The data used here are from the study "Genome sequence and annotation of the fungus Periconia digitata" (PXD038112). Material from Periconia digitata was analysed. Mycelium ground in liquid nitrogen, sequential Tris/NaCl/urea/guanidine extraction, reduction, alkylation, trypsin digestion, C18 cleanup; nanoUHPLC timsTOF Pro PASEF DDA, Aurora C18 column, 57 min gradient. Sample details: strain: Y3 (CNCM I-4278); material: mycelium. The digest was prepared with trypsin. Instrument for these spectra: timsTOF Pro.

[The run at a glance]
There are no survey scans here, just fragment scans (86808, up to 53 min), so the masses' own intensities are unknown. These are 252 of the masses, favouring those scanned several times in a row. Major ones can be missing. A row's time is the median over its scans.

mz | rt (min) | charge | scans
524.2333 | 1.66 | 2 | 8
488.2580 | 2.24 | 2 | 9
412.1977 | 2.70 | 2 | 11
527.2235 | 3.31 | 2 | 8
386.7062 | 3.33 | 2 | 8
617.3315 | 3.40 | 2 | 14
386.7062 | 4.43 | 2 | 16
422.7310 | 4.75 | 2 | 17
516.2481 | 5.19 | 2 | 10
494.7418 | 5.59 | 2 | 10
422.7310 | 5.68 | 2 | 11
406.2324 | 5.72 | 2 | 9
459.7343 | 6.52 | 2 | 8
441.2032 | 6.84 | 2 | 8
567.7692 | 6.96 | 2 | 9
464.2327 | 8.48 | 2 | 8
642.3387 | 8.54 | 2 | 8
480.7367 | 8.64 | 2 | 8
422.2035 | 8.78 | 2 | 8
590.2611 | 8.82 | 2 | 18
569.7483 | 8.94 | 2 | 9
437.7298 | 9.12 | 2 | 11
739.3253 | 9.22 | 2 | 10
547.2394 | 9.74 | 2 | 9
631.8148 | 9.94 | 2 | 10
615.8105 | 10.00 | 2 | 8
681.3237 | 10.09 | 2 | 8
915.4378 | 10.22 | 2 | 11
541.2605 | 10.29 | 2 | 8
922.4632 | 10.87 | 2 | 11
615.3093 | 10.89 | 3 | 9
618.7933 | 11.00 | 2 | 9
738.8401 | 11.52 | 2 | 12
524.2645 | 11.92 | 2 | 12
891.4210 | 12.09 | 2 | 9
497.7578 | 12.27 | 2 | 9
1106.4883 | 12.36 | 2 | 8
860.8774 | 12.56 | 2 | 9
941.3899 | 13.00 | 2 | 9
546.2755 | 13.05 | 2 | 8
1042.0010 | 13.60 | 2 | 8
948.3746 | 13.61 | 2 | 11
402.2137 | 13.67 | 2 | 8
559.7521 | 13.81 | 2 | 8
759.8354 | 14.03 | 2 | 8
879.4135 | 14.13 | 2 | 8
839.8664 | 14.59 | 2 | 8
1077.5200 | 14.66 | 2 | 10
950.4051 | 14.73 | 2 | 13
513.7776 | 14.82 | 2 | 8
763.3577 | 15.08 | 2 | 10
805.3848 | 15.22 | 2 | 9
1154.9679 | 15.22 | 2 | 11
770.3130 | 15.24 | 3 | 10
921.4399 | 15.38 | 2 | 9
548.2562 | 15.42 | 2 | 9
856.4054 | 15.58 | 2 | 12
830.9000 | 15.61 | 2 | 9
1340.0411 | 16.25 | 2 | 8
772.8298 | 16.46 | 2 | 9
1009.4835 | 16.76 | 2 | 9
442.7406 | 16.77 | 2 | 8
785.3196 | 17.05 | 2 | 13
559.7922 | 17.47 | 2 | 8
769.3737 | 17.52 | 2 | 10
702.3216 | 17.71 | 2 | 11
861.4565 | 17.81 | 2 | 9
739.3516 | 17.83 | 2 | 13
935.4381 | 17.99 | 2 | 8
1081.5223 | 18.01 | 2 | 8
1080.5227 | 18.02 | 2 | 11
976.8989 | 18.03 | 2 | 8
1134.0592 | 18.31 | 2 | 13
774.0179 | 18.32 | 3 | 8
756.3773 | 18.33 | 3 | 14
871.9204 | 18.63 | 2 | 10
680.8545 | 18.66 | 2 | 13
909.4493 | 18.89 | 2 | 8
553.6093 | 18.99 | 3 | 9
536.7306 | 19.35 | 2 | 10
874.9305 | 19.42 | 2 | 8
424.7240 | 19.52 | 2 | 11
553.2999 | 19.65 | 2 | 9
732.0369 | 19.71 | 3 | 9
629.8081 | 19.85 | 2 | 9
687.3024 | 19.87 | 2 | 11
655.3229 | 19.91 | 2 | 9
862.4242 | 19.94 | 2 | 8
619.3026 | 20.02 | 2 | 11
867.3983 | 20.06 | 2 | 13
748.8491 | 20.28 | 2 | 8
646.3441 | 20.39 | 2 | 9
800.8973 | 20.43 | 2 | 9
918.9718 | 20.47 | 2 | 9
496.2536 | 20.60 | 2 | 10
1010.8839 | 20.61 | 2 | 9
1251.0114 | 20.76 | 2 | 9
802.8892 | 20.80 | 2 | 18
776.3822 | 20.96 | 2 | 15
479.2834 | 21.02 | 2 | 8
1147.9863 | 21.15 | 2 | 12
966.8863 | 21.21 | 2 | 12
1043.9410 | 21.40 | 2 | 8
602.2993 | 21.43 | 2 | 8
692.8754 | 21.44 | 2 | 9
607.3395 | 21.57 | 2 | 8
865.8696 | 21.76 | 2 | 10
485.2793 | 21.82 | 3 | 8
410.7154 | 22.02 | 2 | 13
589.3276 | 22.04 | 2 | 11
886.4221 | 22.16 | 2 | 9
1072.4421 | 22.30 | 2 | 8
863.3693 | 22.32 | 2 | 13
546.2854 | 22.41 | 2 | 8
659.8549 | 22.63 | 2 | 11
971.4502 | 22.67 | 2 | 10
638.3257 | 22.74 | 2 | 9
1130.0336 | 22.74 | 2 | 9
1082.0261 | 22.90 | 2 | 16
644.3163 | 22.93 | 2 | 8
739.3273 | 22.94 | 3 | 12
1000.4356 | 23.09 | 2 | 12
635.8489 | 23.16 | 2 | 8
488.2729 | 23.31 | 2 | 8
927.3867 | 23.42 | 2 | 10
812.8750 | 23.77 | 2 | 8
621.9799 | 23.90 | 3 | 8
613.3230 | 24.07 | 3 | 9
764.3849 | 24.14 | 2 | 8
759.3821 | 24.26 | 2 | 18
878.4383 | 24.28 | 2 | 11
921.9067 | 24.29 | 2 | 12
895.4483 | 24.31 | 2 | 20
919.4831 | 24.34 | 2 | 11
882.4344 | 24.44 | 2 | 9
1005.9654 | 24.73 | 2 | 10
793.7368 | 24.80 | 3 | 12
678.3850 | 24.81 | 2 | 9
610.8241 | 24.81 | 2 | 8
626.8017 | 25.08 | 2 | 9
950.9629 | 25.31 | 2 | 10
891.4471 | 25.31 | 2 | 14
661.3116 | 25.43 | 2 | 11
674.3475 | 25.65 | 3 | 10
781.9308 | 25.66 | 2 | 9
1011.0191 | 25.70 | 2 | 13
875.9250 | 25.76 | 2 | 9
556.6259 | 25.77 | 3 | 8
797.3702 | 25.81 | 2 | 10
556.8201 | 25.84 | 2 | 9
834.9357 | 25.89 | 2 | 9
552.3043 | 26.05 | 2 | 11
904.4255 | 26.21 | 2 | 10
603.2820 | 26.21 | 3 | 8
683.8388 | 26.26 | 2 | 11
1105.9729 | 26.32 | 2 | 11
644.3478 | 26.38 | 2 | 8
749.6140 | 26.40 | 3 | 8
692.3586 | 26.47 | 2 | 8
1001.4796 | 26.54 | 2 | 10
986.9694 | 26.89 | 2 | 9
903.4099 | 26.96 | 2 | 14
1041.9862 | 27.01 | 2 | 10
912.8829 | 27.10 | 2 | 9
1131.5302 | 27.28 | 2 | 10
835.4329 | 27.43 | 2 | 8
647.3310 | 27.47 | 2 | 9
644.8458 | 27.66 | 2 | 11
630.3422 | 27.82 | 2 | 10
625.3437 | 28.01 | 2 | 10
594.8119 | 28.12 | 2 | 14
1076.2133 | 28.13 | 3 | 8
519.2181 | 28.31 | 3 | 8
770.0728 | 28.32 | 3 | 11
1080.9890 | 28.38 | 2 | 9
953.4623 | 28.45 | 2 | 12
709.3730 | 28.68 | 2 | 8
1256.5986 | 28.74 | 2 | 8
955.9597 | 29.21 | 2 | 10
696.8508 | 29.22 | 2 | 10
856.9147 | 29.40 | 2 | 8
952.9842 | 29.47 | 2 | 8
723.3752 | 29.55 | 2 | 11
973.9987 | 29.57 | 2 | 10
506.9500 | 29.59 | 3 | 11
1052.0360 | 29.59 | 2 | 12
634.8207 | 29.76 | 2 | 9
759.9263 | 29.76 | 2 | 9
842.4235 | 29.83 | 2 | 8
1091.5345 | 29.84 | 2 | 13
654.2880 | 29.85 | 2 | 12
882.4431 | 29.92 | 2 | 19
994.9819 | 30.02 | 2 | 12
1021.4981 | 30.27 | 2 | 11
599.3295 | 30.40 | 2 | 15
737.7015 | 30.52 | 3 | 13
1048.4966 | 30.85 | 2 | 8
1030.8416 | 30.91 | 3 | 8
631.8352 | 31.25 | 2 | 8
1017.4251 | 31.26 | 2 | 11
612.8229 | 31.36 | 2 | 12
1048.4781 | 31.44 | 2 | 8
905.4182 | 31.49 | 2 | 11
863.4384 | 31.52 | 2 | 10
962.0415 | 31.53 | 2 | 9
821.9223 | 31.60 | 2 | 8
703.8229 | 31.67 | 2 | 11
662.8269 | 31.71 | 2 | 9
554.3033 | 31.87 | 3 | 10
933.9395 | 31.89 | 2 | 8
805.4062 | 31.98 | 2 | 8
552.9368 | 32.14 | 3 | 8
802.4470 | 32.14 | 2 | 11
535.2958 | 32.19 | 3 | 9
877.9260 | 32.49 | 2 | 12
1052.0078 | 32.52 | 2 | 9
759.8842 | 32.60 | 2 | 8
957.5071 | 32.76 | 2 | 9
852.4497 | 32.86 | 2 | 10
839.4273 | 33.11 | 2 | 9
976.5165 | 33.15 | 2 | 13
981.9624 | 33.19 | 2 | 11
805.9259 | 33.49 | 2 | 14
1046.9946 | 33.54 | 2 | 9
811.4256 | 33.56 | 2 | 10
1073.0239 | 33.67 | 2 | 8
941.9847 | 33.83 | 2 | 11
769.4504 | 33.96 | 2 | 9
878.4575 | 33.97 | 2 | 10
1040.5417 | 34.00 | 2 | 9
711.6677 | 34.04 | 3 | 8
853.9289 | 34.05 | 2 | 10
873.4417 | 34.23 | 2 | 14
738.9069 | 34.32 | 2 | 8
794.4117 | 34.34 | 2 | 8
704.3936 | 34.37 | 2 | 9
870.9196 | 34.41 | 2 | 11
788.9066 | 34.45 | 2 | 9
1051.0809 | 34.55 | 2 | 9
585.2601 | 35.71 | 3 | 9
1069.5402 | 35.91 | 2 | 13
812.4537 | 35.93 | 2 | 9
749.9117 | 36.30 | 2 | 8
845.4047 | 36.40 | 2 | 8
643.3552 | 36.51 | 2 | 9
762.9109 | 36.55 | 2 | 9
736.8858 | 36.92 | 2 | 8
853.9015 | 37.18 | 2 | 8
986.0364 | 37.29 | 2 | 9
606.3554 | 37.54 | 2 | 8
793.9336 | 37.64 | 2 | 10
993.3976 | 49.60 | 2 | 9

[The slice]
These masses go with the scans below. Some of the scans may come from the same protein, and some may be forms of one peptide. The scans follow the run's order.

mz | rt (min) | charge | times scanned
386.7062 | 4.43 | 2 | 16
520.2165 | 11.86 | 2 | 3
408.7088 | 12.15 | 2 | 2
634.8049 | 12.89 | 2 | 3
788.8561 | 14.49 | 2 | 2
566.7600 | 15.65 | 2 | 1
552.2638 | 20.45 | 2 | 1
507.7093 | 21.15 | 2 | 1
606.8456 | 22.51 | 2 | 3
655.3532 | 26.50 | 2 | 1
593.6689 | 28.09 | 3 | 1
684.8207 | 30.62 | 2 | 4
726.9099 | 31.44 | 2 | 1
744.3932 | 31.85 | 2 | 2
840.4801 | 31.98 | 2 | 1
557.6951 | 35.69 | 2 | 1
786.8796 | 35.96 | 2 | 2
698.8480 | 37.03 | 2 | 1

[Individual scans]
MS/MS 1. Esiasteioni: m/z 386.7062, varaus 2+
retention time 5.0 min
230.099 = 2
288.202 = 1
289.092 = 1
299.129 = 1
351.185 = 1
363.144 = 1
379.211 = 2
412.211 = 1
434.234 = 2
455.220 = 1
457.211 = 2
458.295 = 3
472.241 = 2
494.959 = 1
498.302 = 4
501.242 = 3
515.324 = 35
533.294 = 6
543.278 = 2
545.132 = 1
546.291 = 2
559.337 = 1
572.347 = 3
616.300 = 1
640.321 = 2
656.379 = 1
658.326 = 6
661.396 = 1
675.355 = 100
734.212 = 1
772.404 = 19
Best candidate: none found

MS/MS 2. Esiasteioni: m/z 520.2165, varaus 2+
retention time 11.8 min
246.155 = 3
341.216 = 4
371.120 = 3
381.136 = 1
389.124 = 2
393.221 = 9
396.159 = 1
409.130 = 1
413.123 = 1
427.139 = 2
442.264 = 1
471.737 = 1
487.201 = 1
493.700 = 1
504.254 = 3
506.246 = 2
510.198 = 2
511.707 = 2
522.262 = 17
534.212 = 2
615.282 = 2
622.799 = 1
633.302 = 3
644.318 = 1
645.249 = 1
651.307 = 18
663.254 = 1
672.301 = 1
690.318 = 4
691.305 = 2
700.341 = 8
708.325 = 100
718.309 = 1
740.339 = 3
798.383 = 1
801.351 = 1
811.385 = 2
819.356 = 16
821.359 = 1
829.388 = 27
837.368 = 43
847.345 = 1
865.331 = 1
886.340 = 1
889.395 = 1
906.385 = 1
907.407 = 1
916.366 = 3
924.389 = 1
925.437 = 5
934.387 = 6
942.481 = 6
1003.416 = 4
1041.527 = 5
Best candidate: DSEGEEFAR 99%
Protein: Cyanovirin-N domain-containing protein (PDIGIT_LOCUS9529, A0A9W4UI59)
Annotation: 246.155 = y2; 371.120 = b4-H2O; 389.124 = b4; 393.221 = y3; 504.254 = y4-H2O; 511.707 = p-NH3^2; 522.262 = y4; 633.302 = y5-H2O; 651.307 = y5; 690.318 = y6-H2O; 691.305 = y6-NH3; 708.325 = y6; 819.356 = y7-H2O; 837.368 = y7; 865.331 = b8; 906.385 = y8-H2O; 924.389 = y8

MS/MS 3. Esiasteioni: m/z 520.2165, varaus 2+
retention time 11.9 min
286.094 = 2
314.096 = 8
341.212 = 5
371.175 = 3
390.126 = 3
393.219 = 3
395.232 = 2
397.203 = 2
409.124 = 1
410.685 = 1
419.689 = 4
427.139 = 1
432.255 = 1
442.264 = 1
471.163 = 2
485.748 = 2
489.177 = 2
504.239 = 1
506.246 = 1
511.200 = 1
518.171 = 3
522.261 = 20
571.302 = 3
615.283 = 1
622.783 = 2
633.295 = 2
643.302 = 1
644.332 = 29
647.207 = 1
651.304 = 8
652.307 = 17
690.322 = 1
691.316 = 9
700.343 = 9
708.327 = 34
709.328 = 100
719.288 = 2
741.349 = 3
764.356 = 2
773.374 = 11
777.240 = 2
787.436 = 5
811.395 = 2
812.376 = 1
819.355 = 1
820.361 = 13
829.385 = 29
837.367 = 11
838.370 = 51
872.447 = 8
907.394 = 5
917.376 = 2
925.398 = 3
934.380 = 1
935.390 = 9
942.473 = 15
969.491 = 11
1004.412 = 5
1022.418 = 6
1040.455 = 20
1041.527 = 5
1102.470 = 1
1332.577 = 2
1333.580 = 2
Same precursor as scan 2 and at about the same time. Shared peaks include scan 2's y3, y4, y5, y6 and y7.
Best candidate: DSEGEEFAR 99%
Protein: Cyanovirin-N domain-containing protein (PDIGIT_LOCUS9529, A0A9W4UI59)
Annotation: 314.096 = b3-H2O; 393.219 = y3; 518.171 = b5; 522.261 = y4; 633.295 = y5-H2O; 647.207 = b6; 651.304 = y5; 690.322 = y6-H2O; 708.327 = y6; 819.355 = y7-H2O; 837.367 = y7

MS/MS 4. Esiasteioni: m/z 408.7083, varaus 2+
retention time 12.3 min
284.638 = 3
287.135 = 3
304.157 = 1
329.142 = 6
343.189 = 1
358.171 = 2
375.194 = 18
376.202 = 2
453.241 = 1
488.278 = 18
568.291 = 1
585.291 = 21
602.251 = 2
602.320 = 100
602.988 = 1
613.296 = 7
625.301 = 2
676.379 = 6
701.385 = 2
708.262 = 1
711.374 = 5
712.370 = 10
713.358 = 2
Best candidate: DVNLAER 99%
Protein: Cyanovirin-N domain-containing protein (PDIGIT_LOCUS9529, A0A9W4UI59)
Annotation: 287.135 = y2-NH3; 304.157 = y2; 329.142 = b3; 358.171 = y3-NH3; 375.194 = y3; 488.278 = y4; 585.291 = y5-NH3; 602.320 = y5; 701.385 = y6

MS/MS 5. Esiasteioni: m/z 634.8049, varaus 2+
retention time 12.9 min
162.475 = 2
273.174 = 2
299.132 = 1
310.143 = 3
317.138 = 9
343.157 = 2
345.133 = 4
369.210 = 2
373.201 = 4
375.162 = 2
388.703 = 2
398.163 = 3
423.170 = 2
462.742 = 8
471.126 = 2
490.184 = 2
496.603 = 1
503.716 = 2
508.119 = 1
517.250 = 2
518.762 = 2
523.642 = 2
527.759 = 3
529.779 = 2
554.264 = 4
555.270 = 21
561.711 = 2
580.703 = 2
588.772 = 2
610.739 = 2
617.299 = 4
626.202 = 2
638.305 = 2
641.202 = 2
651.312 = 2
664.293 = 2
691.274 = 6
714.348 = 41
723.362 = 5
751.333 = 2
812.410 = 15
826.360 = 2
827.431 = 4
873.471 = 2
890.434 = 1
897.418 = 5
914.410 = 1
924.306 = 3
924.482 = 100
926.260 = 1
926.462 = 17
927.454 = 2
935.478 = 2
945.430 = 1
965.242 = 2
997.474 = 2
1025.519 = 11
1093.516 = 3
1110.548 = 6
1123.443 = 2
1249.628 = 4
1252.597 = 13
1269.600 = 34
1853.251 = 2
Best candidate: SAGEPLPANAADR 99%
Protein: polynucleotide adenylyltransferase (PDIGIT_LOCUS7456, A0A9W4XJZ5)
Annotation: 462.742 = y9^2; 555.270 = b6; 617.299 = y6; 714.348 = y7; 723.362 = b8; 827.431 = y8; 890.434 = b10-H2O; 924.482 = y9; 1093.516 = y11-NH3; 1110.548 = y11

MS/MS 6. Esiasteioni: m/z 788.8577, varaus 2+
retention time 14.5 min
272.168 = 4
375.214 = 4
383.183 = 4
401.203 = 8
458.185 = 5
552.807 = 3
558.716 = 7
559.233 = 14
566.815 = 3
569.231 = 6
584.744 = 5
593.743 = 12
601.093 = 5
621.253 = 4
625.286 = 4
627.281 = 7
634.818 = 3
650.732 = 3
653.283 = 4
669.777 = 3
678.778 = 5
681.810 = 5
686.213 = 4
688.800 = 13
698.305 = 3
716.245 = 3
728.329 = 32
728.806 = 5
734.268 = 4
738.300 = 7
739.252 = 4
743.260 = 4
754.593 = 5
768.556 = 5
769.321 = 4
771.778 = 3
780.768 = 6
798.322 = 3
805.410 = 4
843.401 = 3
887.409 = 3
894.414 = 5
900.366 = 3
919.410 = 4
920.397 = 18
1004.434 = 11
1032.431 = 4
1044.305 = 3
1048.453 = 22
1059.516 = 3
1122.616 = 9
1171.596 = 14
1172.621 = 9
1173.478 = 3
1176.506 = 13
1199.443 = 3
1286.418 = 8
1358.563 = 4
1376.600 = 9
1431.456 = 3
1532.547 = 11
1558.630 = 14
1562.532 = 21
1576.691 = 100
Best candidate: TVAEQEEPEYEPR 99%
Protein: DUF803-domain-containing protein (PDIGIT_LOCUS8444, A0A9W4UGM6)
Annotation: 272.168 = y2; 401.203 = b4; 653.283 = y10^2; 688.800 = y11^2; 919.410 = y7; 1048.453 = y8; 1176.506 = b10; 1358.563 = y11-H2O; 1376.600 = y11

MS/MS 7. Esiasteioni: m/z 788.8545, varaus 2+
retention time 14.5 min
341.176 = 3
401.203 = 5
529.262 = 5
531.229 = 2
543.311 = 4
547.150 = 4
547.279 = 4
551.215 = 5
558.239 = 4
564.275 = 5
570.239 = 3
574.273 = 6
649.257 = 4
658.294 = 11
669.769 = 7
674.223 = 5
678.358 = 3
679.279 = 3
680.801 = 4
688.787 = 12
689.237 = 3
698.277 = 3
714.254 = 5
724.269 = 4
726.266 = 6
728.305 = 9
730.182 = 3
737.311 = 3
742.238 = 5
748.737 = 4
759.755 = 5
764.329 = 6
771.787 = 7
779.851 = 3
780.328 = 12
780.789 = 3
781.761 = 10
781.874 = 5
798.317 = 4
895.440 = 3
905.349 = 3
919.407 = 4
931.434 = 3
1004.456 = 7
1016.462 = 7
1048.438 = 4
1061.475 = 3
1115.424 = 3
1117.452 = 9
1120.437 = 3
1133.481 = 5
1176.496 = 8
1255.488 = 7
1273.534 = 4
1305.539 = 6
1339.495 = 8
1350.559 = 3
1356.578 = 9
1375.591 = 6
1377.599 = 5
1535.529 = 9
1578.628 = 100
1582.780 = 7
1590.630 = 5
Same precursor as scan 6 and at about the same time. Recurring here: that scan's b4, b10, y7, y8 and y11^2.
Best candidate: TVAEQEEPEYEPR 90%
Protein: DUF803-domain-containing protein (PDIGIT_LOCUS8444, A0A9W4UGM6)
Annotation: 401.203 = b4; 529.262 = b5; 564.275 = y4; 658.294 = b6; 688.787 = y11^2; 779.851 = p-H2O^2; 780.328 = p-NH3^2; 919.407 = y7; 1048.438 = y8; 1176.496 = b10; 1305.539 = b11

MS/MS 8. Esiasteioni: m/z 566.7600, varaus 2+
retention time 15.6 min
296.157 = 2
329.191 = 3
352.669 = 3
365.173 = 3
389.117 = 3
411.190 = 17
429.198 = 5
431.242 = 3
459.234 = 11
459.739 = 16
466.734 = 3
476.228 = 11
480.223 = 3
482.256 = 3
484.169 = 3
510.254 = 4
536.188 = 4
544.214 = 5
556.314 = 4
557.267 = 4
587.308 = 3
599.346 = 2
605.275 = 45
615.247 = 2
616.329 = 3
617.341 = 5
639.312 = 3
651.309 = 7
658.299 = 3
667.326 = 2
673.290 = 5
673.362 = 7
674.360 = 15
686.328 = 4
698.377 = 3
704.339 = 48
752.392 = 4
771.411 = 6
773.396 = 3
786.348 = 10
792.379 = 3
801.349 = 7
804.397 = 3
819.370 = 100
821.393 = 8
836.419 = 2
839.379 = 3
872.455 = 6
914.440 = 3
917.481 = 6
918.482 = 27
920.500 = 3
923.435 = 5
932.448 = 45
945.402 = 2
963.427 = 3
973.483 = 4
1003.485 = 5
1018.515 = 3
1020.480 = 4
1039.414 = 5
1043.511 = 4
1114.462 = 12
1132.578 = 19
Best candidate: EALDVEEAEK 90%
Protein: CENP-V/GFA domain-containing protein (PDIGIT_LOCUS5775, A0A9W4UB97)
Annotation: 296.157 = b3-H2O; 411.190 = b4-H2O; 429.198 = b4; 466.734 = y8^2; 476.228 = y4; 510.254 = b5-H2O; 605.275 = y5; 686.328 = y6-H2O; 704.339 = y6; 786.348 = b7; 801.349 = y7-H2O; 819.370 = y7; 839.379 = b8-H2O; 914.440 = y8-H2O; 932.448 = y8; 1003.485 = y9

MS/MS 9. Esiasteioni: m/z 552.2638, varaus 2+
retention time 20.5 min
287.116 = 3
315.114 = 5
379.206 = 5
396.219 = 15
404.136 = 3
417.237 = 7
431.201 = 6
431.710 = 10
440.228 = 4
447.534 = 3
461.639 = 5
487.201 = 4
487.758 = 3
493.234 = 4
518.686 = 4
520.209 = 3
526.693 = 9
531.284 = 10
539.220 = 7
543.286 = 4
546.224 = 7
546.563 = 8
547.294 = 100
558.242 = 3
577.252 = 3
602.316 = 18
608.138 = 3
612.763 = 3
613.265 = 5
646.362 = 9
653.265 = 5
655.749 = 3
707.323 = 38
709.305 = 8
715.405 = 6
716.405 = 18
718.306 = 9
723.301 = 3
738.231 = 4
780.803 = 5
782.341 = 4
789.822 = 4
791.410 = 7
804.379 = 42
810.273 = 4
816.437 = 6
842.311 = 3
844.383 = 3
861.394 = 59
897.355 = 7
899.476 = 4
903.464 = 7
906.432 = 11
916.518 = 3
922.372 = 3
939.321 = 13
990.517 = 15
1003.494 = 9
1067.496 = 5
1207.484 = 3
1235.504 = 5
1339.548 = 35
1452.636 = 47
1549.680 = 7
Best candidate: ELGPC(+57.02)PAGFR 99%
Protein: AAA+ ATPase domain-containing protein (PDIGIT_LOCUS12912, A0A9W4UQS9)
Annotation: 379.206 = y3; 431.201 = y8^2; 539.220 = b5-H2O; 547.294 = y5; 707.323 = y6; 782.341 = b8; 804.379 = y7; 861.394 = y8

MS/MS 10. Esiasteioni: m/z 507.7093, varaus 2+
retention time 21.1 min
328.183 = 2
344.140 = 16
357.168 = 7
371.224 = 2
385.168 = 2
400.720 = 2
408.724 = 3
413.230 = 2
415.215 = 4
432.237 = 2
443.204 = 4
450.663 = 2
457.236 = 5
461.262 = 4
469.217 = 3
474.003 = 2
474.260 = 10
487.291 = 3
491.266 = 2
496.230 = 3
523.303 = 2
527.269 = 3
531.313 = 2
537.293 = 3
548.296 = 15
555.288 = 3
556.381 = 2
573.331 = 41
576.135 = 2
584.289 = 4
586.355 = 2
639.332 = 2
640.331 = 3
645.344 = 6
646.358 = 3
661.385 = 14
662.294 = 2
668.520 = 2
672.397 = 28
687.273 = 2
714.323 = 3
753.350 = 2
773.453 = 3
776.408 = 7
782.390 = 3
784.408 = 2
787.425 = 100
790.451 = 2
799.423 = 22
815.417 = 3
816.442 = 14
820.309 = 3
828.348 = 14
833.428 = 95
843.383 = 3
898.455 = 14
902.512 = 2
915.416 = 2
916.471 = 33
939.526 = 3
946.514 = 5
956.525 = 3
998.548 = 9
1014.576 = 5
Best candidate: GEDEFFDR 45%
Protein: non-specific serine/threonine protein kinase (PDIGIT_LOCUS6281, A0A9W4XIU8), if the peptide is right
Annotation: 357.168 = y5^2; 584.289 = y4; 828.348 = y6

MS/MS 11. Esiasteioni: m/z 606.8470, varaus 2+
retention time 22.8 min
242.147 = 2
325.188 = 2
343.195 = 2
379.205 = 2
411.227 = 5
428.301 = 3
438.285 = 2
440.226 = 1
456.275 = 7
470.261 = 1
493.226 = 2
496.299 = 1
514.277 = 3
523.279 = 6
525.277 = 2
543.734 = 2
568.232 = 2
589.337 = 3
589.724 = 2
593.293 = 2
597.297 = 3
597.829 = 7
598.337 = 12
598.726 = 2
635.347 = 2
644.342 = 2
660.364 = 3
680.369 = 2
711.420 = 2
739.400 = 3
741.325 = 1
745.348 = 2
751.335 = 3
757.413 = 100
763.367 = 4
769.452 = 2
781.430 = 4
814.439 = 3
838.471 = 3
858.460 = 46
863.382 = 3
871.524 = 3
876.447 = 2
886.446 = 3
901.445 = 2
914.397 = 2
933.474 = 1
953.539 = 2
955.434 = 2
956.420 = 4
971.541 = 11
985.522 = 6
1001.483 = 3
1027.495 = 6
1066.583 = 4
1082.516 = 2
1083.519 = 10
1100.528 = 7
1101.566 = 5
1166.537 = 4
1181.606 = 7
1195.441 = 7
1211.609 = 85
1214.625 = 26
Best candidate: AGLLTPAGANISK 99%
Protein: AAA+ ATPase domain-containing protein (PDIGIT_LOCUS12912, A0A9W4UQS9)
Annotation: 242.147 = b3; 379.205 = y8^2; 456.275 = b5; 589.337 = y6; 597.829 = p-H2O^2; 598.337 = p-NH3^2; 660.364 = y7; 739.400 = y8-H2O; 757.413 = y8; 858.460 = y9; 953.539 = y10-H2O; 971.541 = y10; 1066.583 = b12

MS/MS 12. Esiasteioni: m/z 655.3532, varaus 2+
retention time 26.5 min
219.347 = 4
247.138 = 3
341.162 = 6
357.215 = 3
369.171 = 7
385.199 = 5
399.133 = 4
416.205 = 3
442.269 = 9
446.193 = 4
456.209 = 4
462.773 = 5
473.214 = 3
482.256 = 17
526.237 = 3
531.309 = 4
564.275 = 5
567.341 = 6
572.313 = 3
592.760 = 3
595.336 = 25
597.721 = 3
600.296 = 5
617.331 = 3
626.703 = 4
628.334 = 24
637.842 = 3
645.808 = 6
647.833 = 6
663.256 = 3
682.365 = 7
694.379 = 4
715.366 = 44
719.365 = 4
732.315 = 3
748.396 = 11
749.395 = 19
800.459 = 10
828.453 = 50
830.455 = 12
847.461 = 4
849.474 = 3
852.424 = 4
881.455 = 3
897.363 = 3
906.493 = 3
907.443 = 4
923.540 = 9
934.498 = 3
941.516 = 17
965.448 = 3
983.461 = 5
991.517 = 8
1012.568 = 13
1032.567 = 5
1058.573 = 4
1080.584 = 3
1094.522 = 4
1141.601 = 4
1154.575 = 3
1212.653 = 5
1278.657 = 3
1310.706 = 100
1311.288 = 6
Best candidate: PAEAILSGEPGLR 99%
Protein: AAA+ ATPase domain-containing protein (PDIGIT_LOCUS12912, A0A9W4UQS9)
Annotation: 369.171 = b4; 442.269 = y4; 482.256 = b5; 567.341 = a6; 595.336 = b6; 628.334 = y6; 682.365 = b7; 715.366 = y7; 828.453 = y8; 923.540 = y9-H2O; 941.516 = y9; 1012.568 = y10; 1141.601 = y11; 1212.653 = y12

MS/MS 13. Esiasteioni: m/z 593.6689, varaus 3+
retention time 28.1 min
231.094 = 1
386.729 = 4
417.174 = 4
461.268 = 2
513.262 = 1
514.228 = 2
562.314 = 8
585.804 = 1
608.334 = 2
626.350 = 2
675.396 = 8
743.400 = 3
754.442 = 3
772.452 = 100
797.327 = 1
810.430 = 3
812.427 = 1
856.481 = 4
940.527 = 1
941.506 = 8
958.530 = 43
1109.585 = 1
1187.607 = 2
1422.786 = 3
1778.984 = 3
Best candidate: DLKPENLLLTTHGSIK 90%
Protein: non-specific serine/threonine protein kinase (PDIGIT_LOCUS6281, A0A9W4XIU8)
Annotation: 743.400 = y7; 810.430 = b7; 856.481 = y8; 1422.786 = y13

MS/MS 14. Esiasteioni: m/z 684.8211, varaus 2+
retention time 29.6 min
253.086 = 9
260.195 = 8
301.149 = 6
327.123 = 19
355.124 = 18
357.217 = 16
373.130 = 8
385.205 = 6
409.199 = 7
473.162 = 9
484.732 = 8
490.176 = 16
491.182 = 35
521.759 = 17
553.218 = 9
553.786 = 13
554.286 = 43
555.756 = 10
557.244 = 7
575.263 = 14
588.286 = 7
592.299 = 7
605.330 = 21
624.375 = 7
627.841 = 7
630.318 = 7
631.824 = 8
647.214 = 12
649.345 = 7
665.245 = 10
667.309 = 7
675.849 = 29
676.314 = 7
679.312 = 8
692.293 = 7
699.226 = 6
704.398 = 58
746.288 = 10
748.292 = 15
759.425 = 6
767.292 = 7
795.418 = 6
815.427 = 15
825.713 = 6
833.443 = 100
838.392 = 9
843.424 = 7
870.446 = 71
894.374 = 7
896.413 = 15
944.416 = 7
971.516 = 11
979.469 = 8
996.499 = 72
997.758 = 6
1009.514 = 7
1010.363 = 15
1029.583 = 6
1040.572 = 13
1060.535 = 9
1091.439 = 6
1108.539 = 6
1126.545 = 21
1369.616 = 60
Best candidate: ENEYEVDMVLK 99%
Protein: AAA+ ATPase domain-containing protein (PDIGIT_LOCUS12912, A0A9W4UQS9)
Annotation: 260.195 = y2; 355.124 = b3-H2O; 373.130 = b3; 605.330 = y5; 665.245 = b5; 676.314 = p-NH3^2; 704.398 = y6; 746.288 = b6-H2O; 815.427 = y7-H2O; 833.443 = y7; 979.469 = y8-NH3; 996.499 = y8; 1010.363 = b8; 1091.439 = b9-H2O; 1108.539 = y9-NH3

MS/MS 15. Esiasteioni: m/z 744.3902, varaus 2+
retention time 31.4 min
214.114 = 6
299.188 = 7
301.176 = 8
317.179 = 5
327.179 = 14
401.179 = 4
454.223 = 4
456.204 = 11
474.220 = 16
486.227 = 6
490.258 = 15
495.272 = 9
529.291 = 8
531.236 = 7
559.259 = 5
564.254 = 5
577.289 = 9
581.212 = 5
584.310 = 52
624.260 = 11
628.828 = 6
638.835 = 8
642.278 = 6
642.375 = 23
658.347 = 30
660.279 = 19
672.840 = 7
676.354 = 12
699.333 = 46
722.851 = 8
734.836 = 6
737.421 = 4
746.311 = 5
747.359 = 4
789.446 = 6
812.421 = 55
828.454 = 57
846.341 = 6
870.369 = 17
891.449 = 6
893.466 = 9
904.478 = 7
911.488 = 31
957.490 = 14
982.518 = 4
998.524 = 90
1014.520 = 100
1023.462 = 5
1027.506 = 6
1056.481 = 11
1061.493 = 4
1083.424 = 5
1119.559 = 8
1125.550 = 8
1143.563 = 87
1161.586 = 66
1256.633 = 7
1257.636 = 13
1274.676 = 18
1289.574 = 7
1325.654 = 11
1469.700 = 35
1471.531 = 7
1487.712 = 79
Best candidate: NVIYSVLDPNPTR 99%
Protein: non-specific serine/threonine protein kinase (PDIGIT_LOCUS6281, A0A9W4XIU8)
Annotation: 214.114 = b2; 490.258 = b4; 577.289 = b5; 584.310 = y5; 628.828 = y11-H2O^2; 658.347 = b6-H2O; 676.354 = b6; 699.333 = y6; 789.446 = b7; 812.421 = y7; 893.466 = y8-H2O; 904.478 = b8; 911.488 = y8; 998.524 = y9; 1143.563 = y10-H2O; 1161.586 = y10; 1256.633 = y11-H2O; 1257.636 = y11-NH3; 1274.676 = y11

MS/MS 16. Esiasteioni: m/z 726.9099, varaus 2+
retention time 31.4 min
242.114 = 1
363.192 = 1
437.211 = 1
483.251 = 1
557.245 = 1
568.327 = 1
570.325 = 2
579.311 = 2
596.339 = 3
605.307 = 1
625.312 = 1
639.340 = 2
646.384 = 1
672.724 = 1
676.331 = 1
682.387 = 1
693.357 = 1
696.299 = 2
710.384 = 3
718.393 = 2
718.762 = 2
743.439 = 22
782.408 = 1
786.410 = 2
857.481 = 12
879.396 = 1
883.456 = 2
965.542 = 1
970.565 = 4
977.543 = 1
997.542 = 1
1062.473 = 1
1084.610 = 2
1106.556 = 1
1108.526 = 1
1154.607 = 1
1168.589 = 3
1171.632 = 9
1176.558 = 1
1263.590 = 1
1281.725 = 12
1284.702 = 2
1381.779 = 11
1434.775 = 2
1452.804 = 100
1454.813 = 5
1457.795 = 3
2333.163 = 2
Best candidate: APLSNLNPGLLTSR 99%
Protein: Serine hydrolase domain-containing protein (PDIGIT_LOCUS2075, A0A9W4U333)
Annotation: 363.192 = y3; 483.251 = b5; 579.311 = b6-NH3; 596.339 = b6; 639.340 = internal-PLSNLN; 646.384 = y6; 682.387 = y13-H2O^2; 693.357 = b7-NH3; 710.384 = b7; 718.393 = p-NH3^2; 743.439 = y7; 857.481 = y8; 970.565 = y9; 977.543 = b10; 1084.610 = y10; 1154.607 = y11-NH3; 1171.632 = y11; 1284.702 = y12; 1381.779 = y13; 1452.804 = p

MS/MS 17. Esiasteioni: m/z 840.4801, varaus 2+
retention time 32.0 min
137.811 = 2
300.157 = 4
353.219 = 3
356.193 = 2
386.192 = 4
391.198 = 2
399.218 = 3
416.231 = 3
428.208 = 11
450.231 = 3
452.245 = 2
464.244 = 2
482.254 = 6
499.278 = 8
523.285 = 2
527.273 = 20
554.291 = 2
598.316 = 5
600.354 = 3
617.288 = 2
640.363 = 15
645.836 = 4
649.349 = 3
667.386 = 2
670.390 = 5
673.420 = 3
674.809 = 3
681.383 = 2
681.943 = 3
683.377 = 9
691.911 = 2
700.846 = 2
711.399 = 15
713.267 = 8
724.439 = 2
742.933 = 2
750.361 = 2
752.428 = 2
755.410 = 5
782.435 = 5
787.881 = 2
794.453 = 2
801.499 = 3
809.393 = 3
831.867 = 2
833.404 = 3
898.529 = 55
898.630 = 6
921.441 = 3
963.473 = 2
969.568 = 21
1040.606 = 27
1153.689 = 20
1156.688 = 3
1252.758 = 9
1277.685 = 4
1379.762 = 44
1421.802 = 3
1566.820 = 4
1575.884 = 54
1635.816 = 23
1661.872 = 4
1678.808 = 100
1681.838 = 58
Best candidate: AVEQVIAAPQGLTAIAK 90%
Protein: AAA+ ATPase domain-containing protein (PDIGIT_LOCUS12912, A0A9W4UQS9)
Annotation: 300.157 = b3; 353.219 = internal-IAAP; 428.208 = b4; 527.273 = b5; 640.363 = b6; 673.420 = y7; 711.399 = b7; 782.435 = b8; 898.529 = y9; 969.568 = y10; 1040.606 = y11; 1153.689 = y12; 1252.758 = y13

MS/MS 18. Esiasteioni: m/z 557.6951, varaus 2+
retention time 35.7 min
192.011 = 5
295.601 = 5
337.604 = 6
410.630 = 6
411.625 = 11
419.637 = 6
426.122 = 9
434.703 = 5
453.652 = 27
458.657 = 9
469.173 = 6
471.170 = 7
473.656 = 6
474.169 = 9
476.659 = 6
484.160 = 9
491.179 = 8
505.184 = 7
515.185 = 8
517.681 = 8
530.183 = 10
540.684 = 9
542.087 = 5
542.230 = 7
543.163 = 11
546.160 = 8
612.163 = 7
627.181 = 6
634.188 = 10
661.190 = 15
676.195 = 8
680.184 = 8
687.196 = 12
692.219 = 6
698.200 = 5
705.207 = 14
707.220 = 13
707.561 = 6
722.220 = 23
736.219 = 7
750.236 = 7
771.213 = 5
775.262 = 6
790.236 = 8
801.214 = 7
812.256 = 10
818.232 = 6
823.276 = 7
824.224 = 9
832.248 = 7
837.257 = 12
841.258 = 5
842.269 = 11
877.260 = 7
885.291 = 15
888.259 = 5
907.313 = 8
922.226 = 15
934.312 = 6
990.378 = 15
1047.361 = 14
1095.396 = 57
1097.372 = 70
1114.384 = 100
Best candidate: unassigned

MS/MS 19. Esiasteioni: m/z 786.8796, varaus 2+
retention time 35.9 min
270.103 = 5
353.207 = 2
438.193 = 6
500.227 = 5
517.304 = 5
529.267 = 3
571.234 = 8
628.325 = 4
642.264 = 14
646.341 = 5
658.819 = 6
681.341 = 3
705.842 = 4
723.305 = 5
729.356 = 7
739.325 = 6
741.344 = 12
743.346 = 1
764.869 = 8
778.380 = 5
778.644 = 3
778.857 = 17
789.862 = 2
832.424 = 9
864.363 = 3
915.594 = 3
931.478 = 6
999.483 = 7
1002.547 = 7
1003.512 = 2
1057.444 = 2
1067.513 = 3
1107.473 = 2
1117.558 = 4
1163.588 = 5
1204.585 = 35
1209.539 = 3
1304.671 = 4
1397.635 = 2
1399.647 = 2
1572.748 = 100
Best candidate: DPGVSDAVWEQLTR 99%
Protein: AAA+ ATPase domain-containing protein (PDIGIT_LOCUS12912, A0A9W4UQS9)
Annotation: 270.103 = b3; 438.193 = b5-H2O; 517.304 = y4; 571.234 = b6; 628.325 = y5-H2O; 642.264 = b7; 646.341 = y5; 729.356 = y13^2; 741.344 = b8; 778.380 = p-NH3^2; 832.424 = y6; 931.478 = y7; 1002.547 = y8; 1117.558 = y9; 1204.585 = y10; 1572.748 = p

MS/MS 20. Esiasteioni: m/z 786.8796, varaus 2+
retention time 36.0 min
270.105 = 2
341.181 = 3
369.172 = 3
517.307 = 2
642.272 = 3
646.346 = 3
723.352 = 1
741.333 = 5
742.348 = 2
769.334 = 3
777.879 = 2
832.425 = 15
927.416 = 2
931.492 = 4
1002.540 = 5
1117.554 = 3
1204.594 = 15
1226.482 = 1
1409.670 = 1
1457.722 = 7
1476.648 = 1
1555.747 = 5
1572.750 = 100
Same precursor as scan 19 and at about the same time. The peaks in common include that scan's b8, y4, y5, y6, y7, y8, y9 and y10.
Best candidate: DPGVSDAVWEQLTR 99%
Protein: AAA+ ATPase domain-containing protein (PDIGIT_LOCUS12912, A0A9W4UQS9)
Annotation: 270.105 = b3; 341.181 = a4; 369.172 = b4; 517.307 = y4; 642.272 = b7; 646.346 = y5; 741.333 = b8; 777.879 = p-H2O^2; 832.425 = y6; 927.416 = b9; 931.492 = y7; 1002.540 = y8; 1117.554 = y9; 1204.594 = y10; 1457.722 = y13; 1572.750 = p

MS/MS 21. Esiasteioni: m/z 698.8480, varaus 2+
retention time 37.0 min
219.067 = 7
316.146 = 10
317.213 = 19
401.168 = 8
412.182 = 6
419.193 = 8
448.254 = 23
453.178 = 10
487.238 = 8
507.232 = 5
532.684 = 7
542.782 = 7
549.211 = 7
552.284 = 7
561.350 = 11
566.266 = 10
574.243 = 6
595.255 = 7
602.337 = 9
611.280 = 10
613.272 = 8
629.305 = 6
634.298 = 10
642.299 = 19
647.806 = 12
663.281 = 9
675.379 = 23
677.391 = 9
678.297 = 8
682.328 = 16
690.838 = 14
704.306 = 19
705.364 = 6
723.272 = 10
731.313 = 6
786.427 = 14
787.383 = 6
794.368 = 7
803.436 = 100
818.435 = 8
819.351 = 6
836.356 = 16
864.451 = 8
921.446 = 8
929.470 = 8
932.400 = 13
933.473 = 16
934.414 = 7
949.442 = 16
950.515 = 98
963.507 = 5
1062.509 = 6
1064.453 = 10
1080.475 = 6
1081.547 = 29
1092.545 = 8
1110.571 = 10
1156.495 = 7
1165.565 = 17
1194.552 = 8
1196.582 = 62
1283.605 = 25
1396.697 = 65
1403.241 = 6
Best candidate: LSDMFQNLMLGK 99%
Protein: non-specific serine/threonine protein kinase (PDIGIT_LOCUS6281, A0A9W4XIU8)
Annotation: 316.146 = b3; 317.213 = y3; 448.254 = y4; 561.350 = y5; 642.299 = y11^2; 675.379 = y6; 704.306 = b6-H2O; 786.427 = y7-NH3; 803.436 = y7; 836.356 = b7; 921.446 = a8; 932.400 = b8-NH3; 933.473 = y8-NH3; 949.442 = b8; 950.515 = y8; 1080.475 = b9; 1081.547 = y9; 1196.582 = y10; 1283.605 = y11

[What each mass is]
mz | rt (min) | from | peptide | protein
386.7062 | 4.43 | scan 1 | not assigned | -
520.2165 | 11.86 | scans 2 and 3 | DSEGEEFAR | Cyanovirin-N domain-containing protein (A0A9W4UI59)
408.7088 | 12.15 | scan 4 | DVNLAER | Cyanovirin-N domain-containing protein (A0A9W4UI59)
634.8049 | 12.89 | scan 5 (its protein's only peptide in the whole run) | SAGEPLPANAADR | polynucleotide adenylyltransferase (A0A9W4XJZ5) (rests on one peptide)
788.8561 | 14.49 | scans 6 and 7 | TVAEQEEPEYEPR | DUF803-domain-containing protein (A0A9W4UGM6)
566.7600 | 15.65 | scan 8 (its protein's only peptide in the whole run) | EALDVEEAEK | CENP-V/GFA domain-containing protein (A0A9W4UB97) (rests on one peptide)
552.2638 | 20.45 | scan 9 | ELGPC(+57.02)PAGFR | AAA+ ATPase domain-containing protein (A0A9W4UQS9)
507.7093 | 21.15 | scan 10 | GEDEFFDR (only a guess) | non-specific serine/threonine protein kinase (A0A9W4XIU8), if the peptide is right
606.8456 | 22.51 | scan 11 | AGLLTPAGANISK | AAA+ ATPase domain-containing protein (A0A9W4UQS9)
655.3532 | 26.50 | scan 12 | PAEAILSGEPGLR | AAA+ ATPase domain-containing protein (A0A9W4UQS9)
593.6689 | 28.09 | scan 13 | DLKPENLLLTTHGSIK | non-specific serine/threonine protein kinase (A0A9W4XIU8)
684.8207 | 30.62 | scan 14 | ENEYEVDMVLK | AAA+ ATPase domain-containing protein (A0A9W4UQS9)
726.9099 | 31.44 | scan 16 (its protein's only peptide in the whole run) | APLSNLNPGLLTSR | Serine hydrolase domain-containing protein (A0A9W4U333) (rests on one peptide)
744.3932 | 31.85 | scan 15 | NVIYSVLDPNPTR | non-specific serine/threonine protein kinase (A0A9W4XIU8)
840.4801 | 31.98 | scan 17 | AVEQVIAAPQGLTAIAK | AAA+ ATPase domain-containing protein (A0A9W4UQS9)
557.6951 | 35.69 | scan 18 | not assigned | -
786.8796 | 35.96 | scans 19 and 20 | DPGVSDAVWEQLTR | AAA+ ATPase domain-containing protein (A0A9W4UQS9)
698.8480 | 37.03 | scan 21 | LSDMFQNLMLGK | non-specific serine/threonine protein kinase (A0A9W4XIU8)

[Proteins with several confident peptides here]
- Scans 2, 3 and 4: 2 peptides of Cyanovirin-N domain-containing protein (PDIGIT_LOCUS9529, A0A9W4UI59). These scans cover residues 125-140 of its 210 residues.
- Scans 9, 11, 12, 14, 17, 19 and 20: 6 peptides of AAA+ ATPase domain-containing protein (PDIGIT_LOCUS12912, A0A9W4UQS9). These scans cover residues 50-66, 230-242, 885-895, 946-958, 2195-2208 and 2290-2299 of its 2323 residues.
- Scans 13, 15 and 21: 3 peptides of non-specific serine/threonine protein kinase (PDIGIT_LOCUS6281, A0A9W4XIU8). These scans cover residues 149-160, 338-353 and 455-467 of its 493 residues. Scan 10 may belong here too.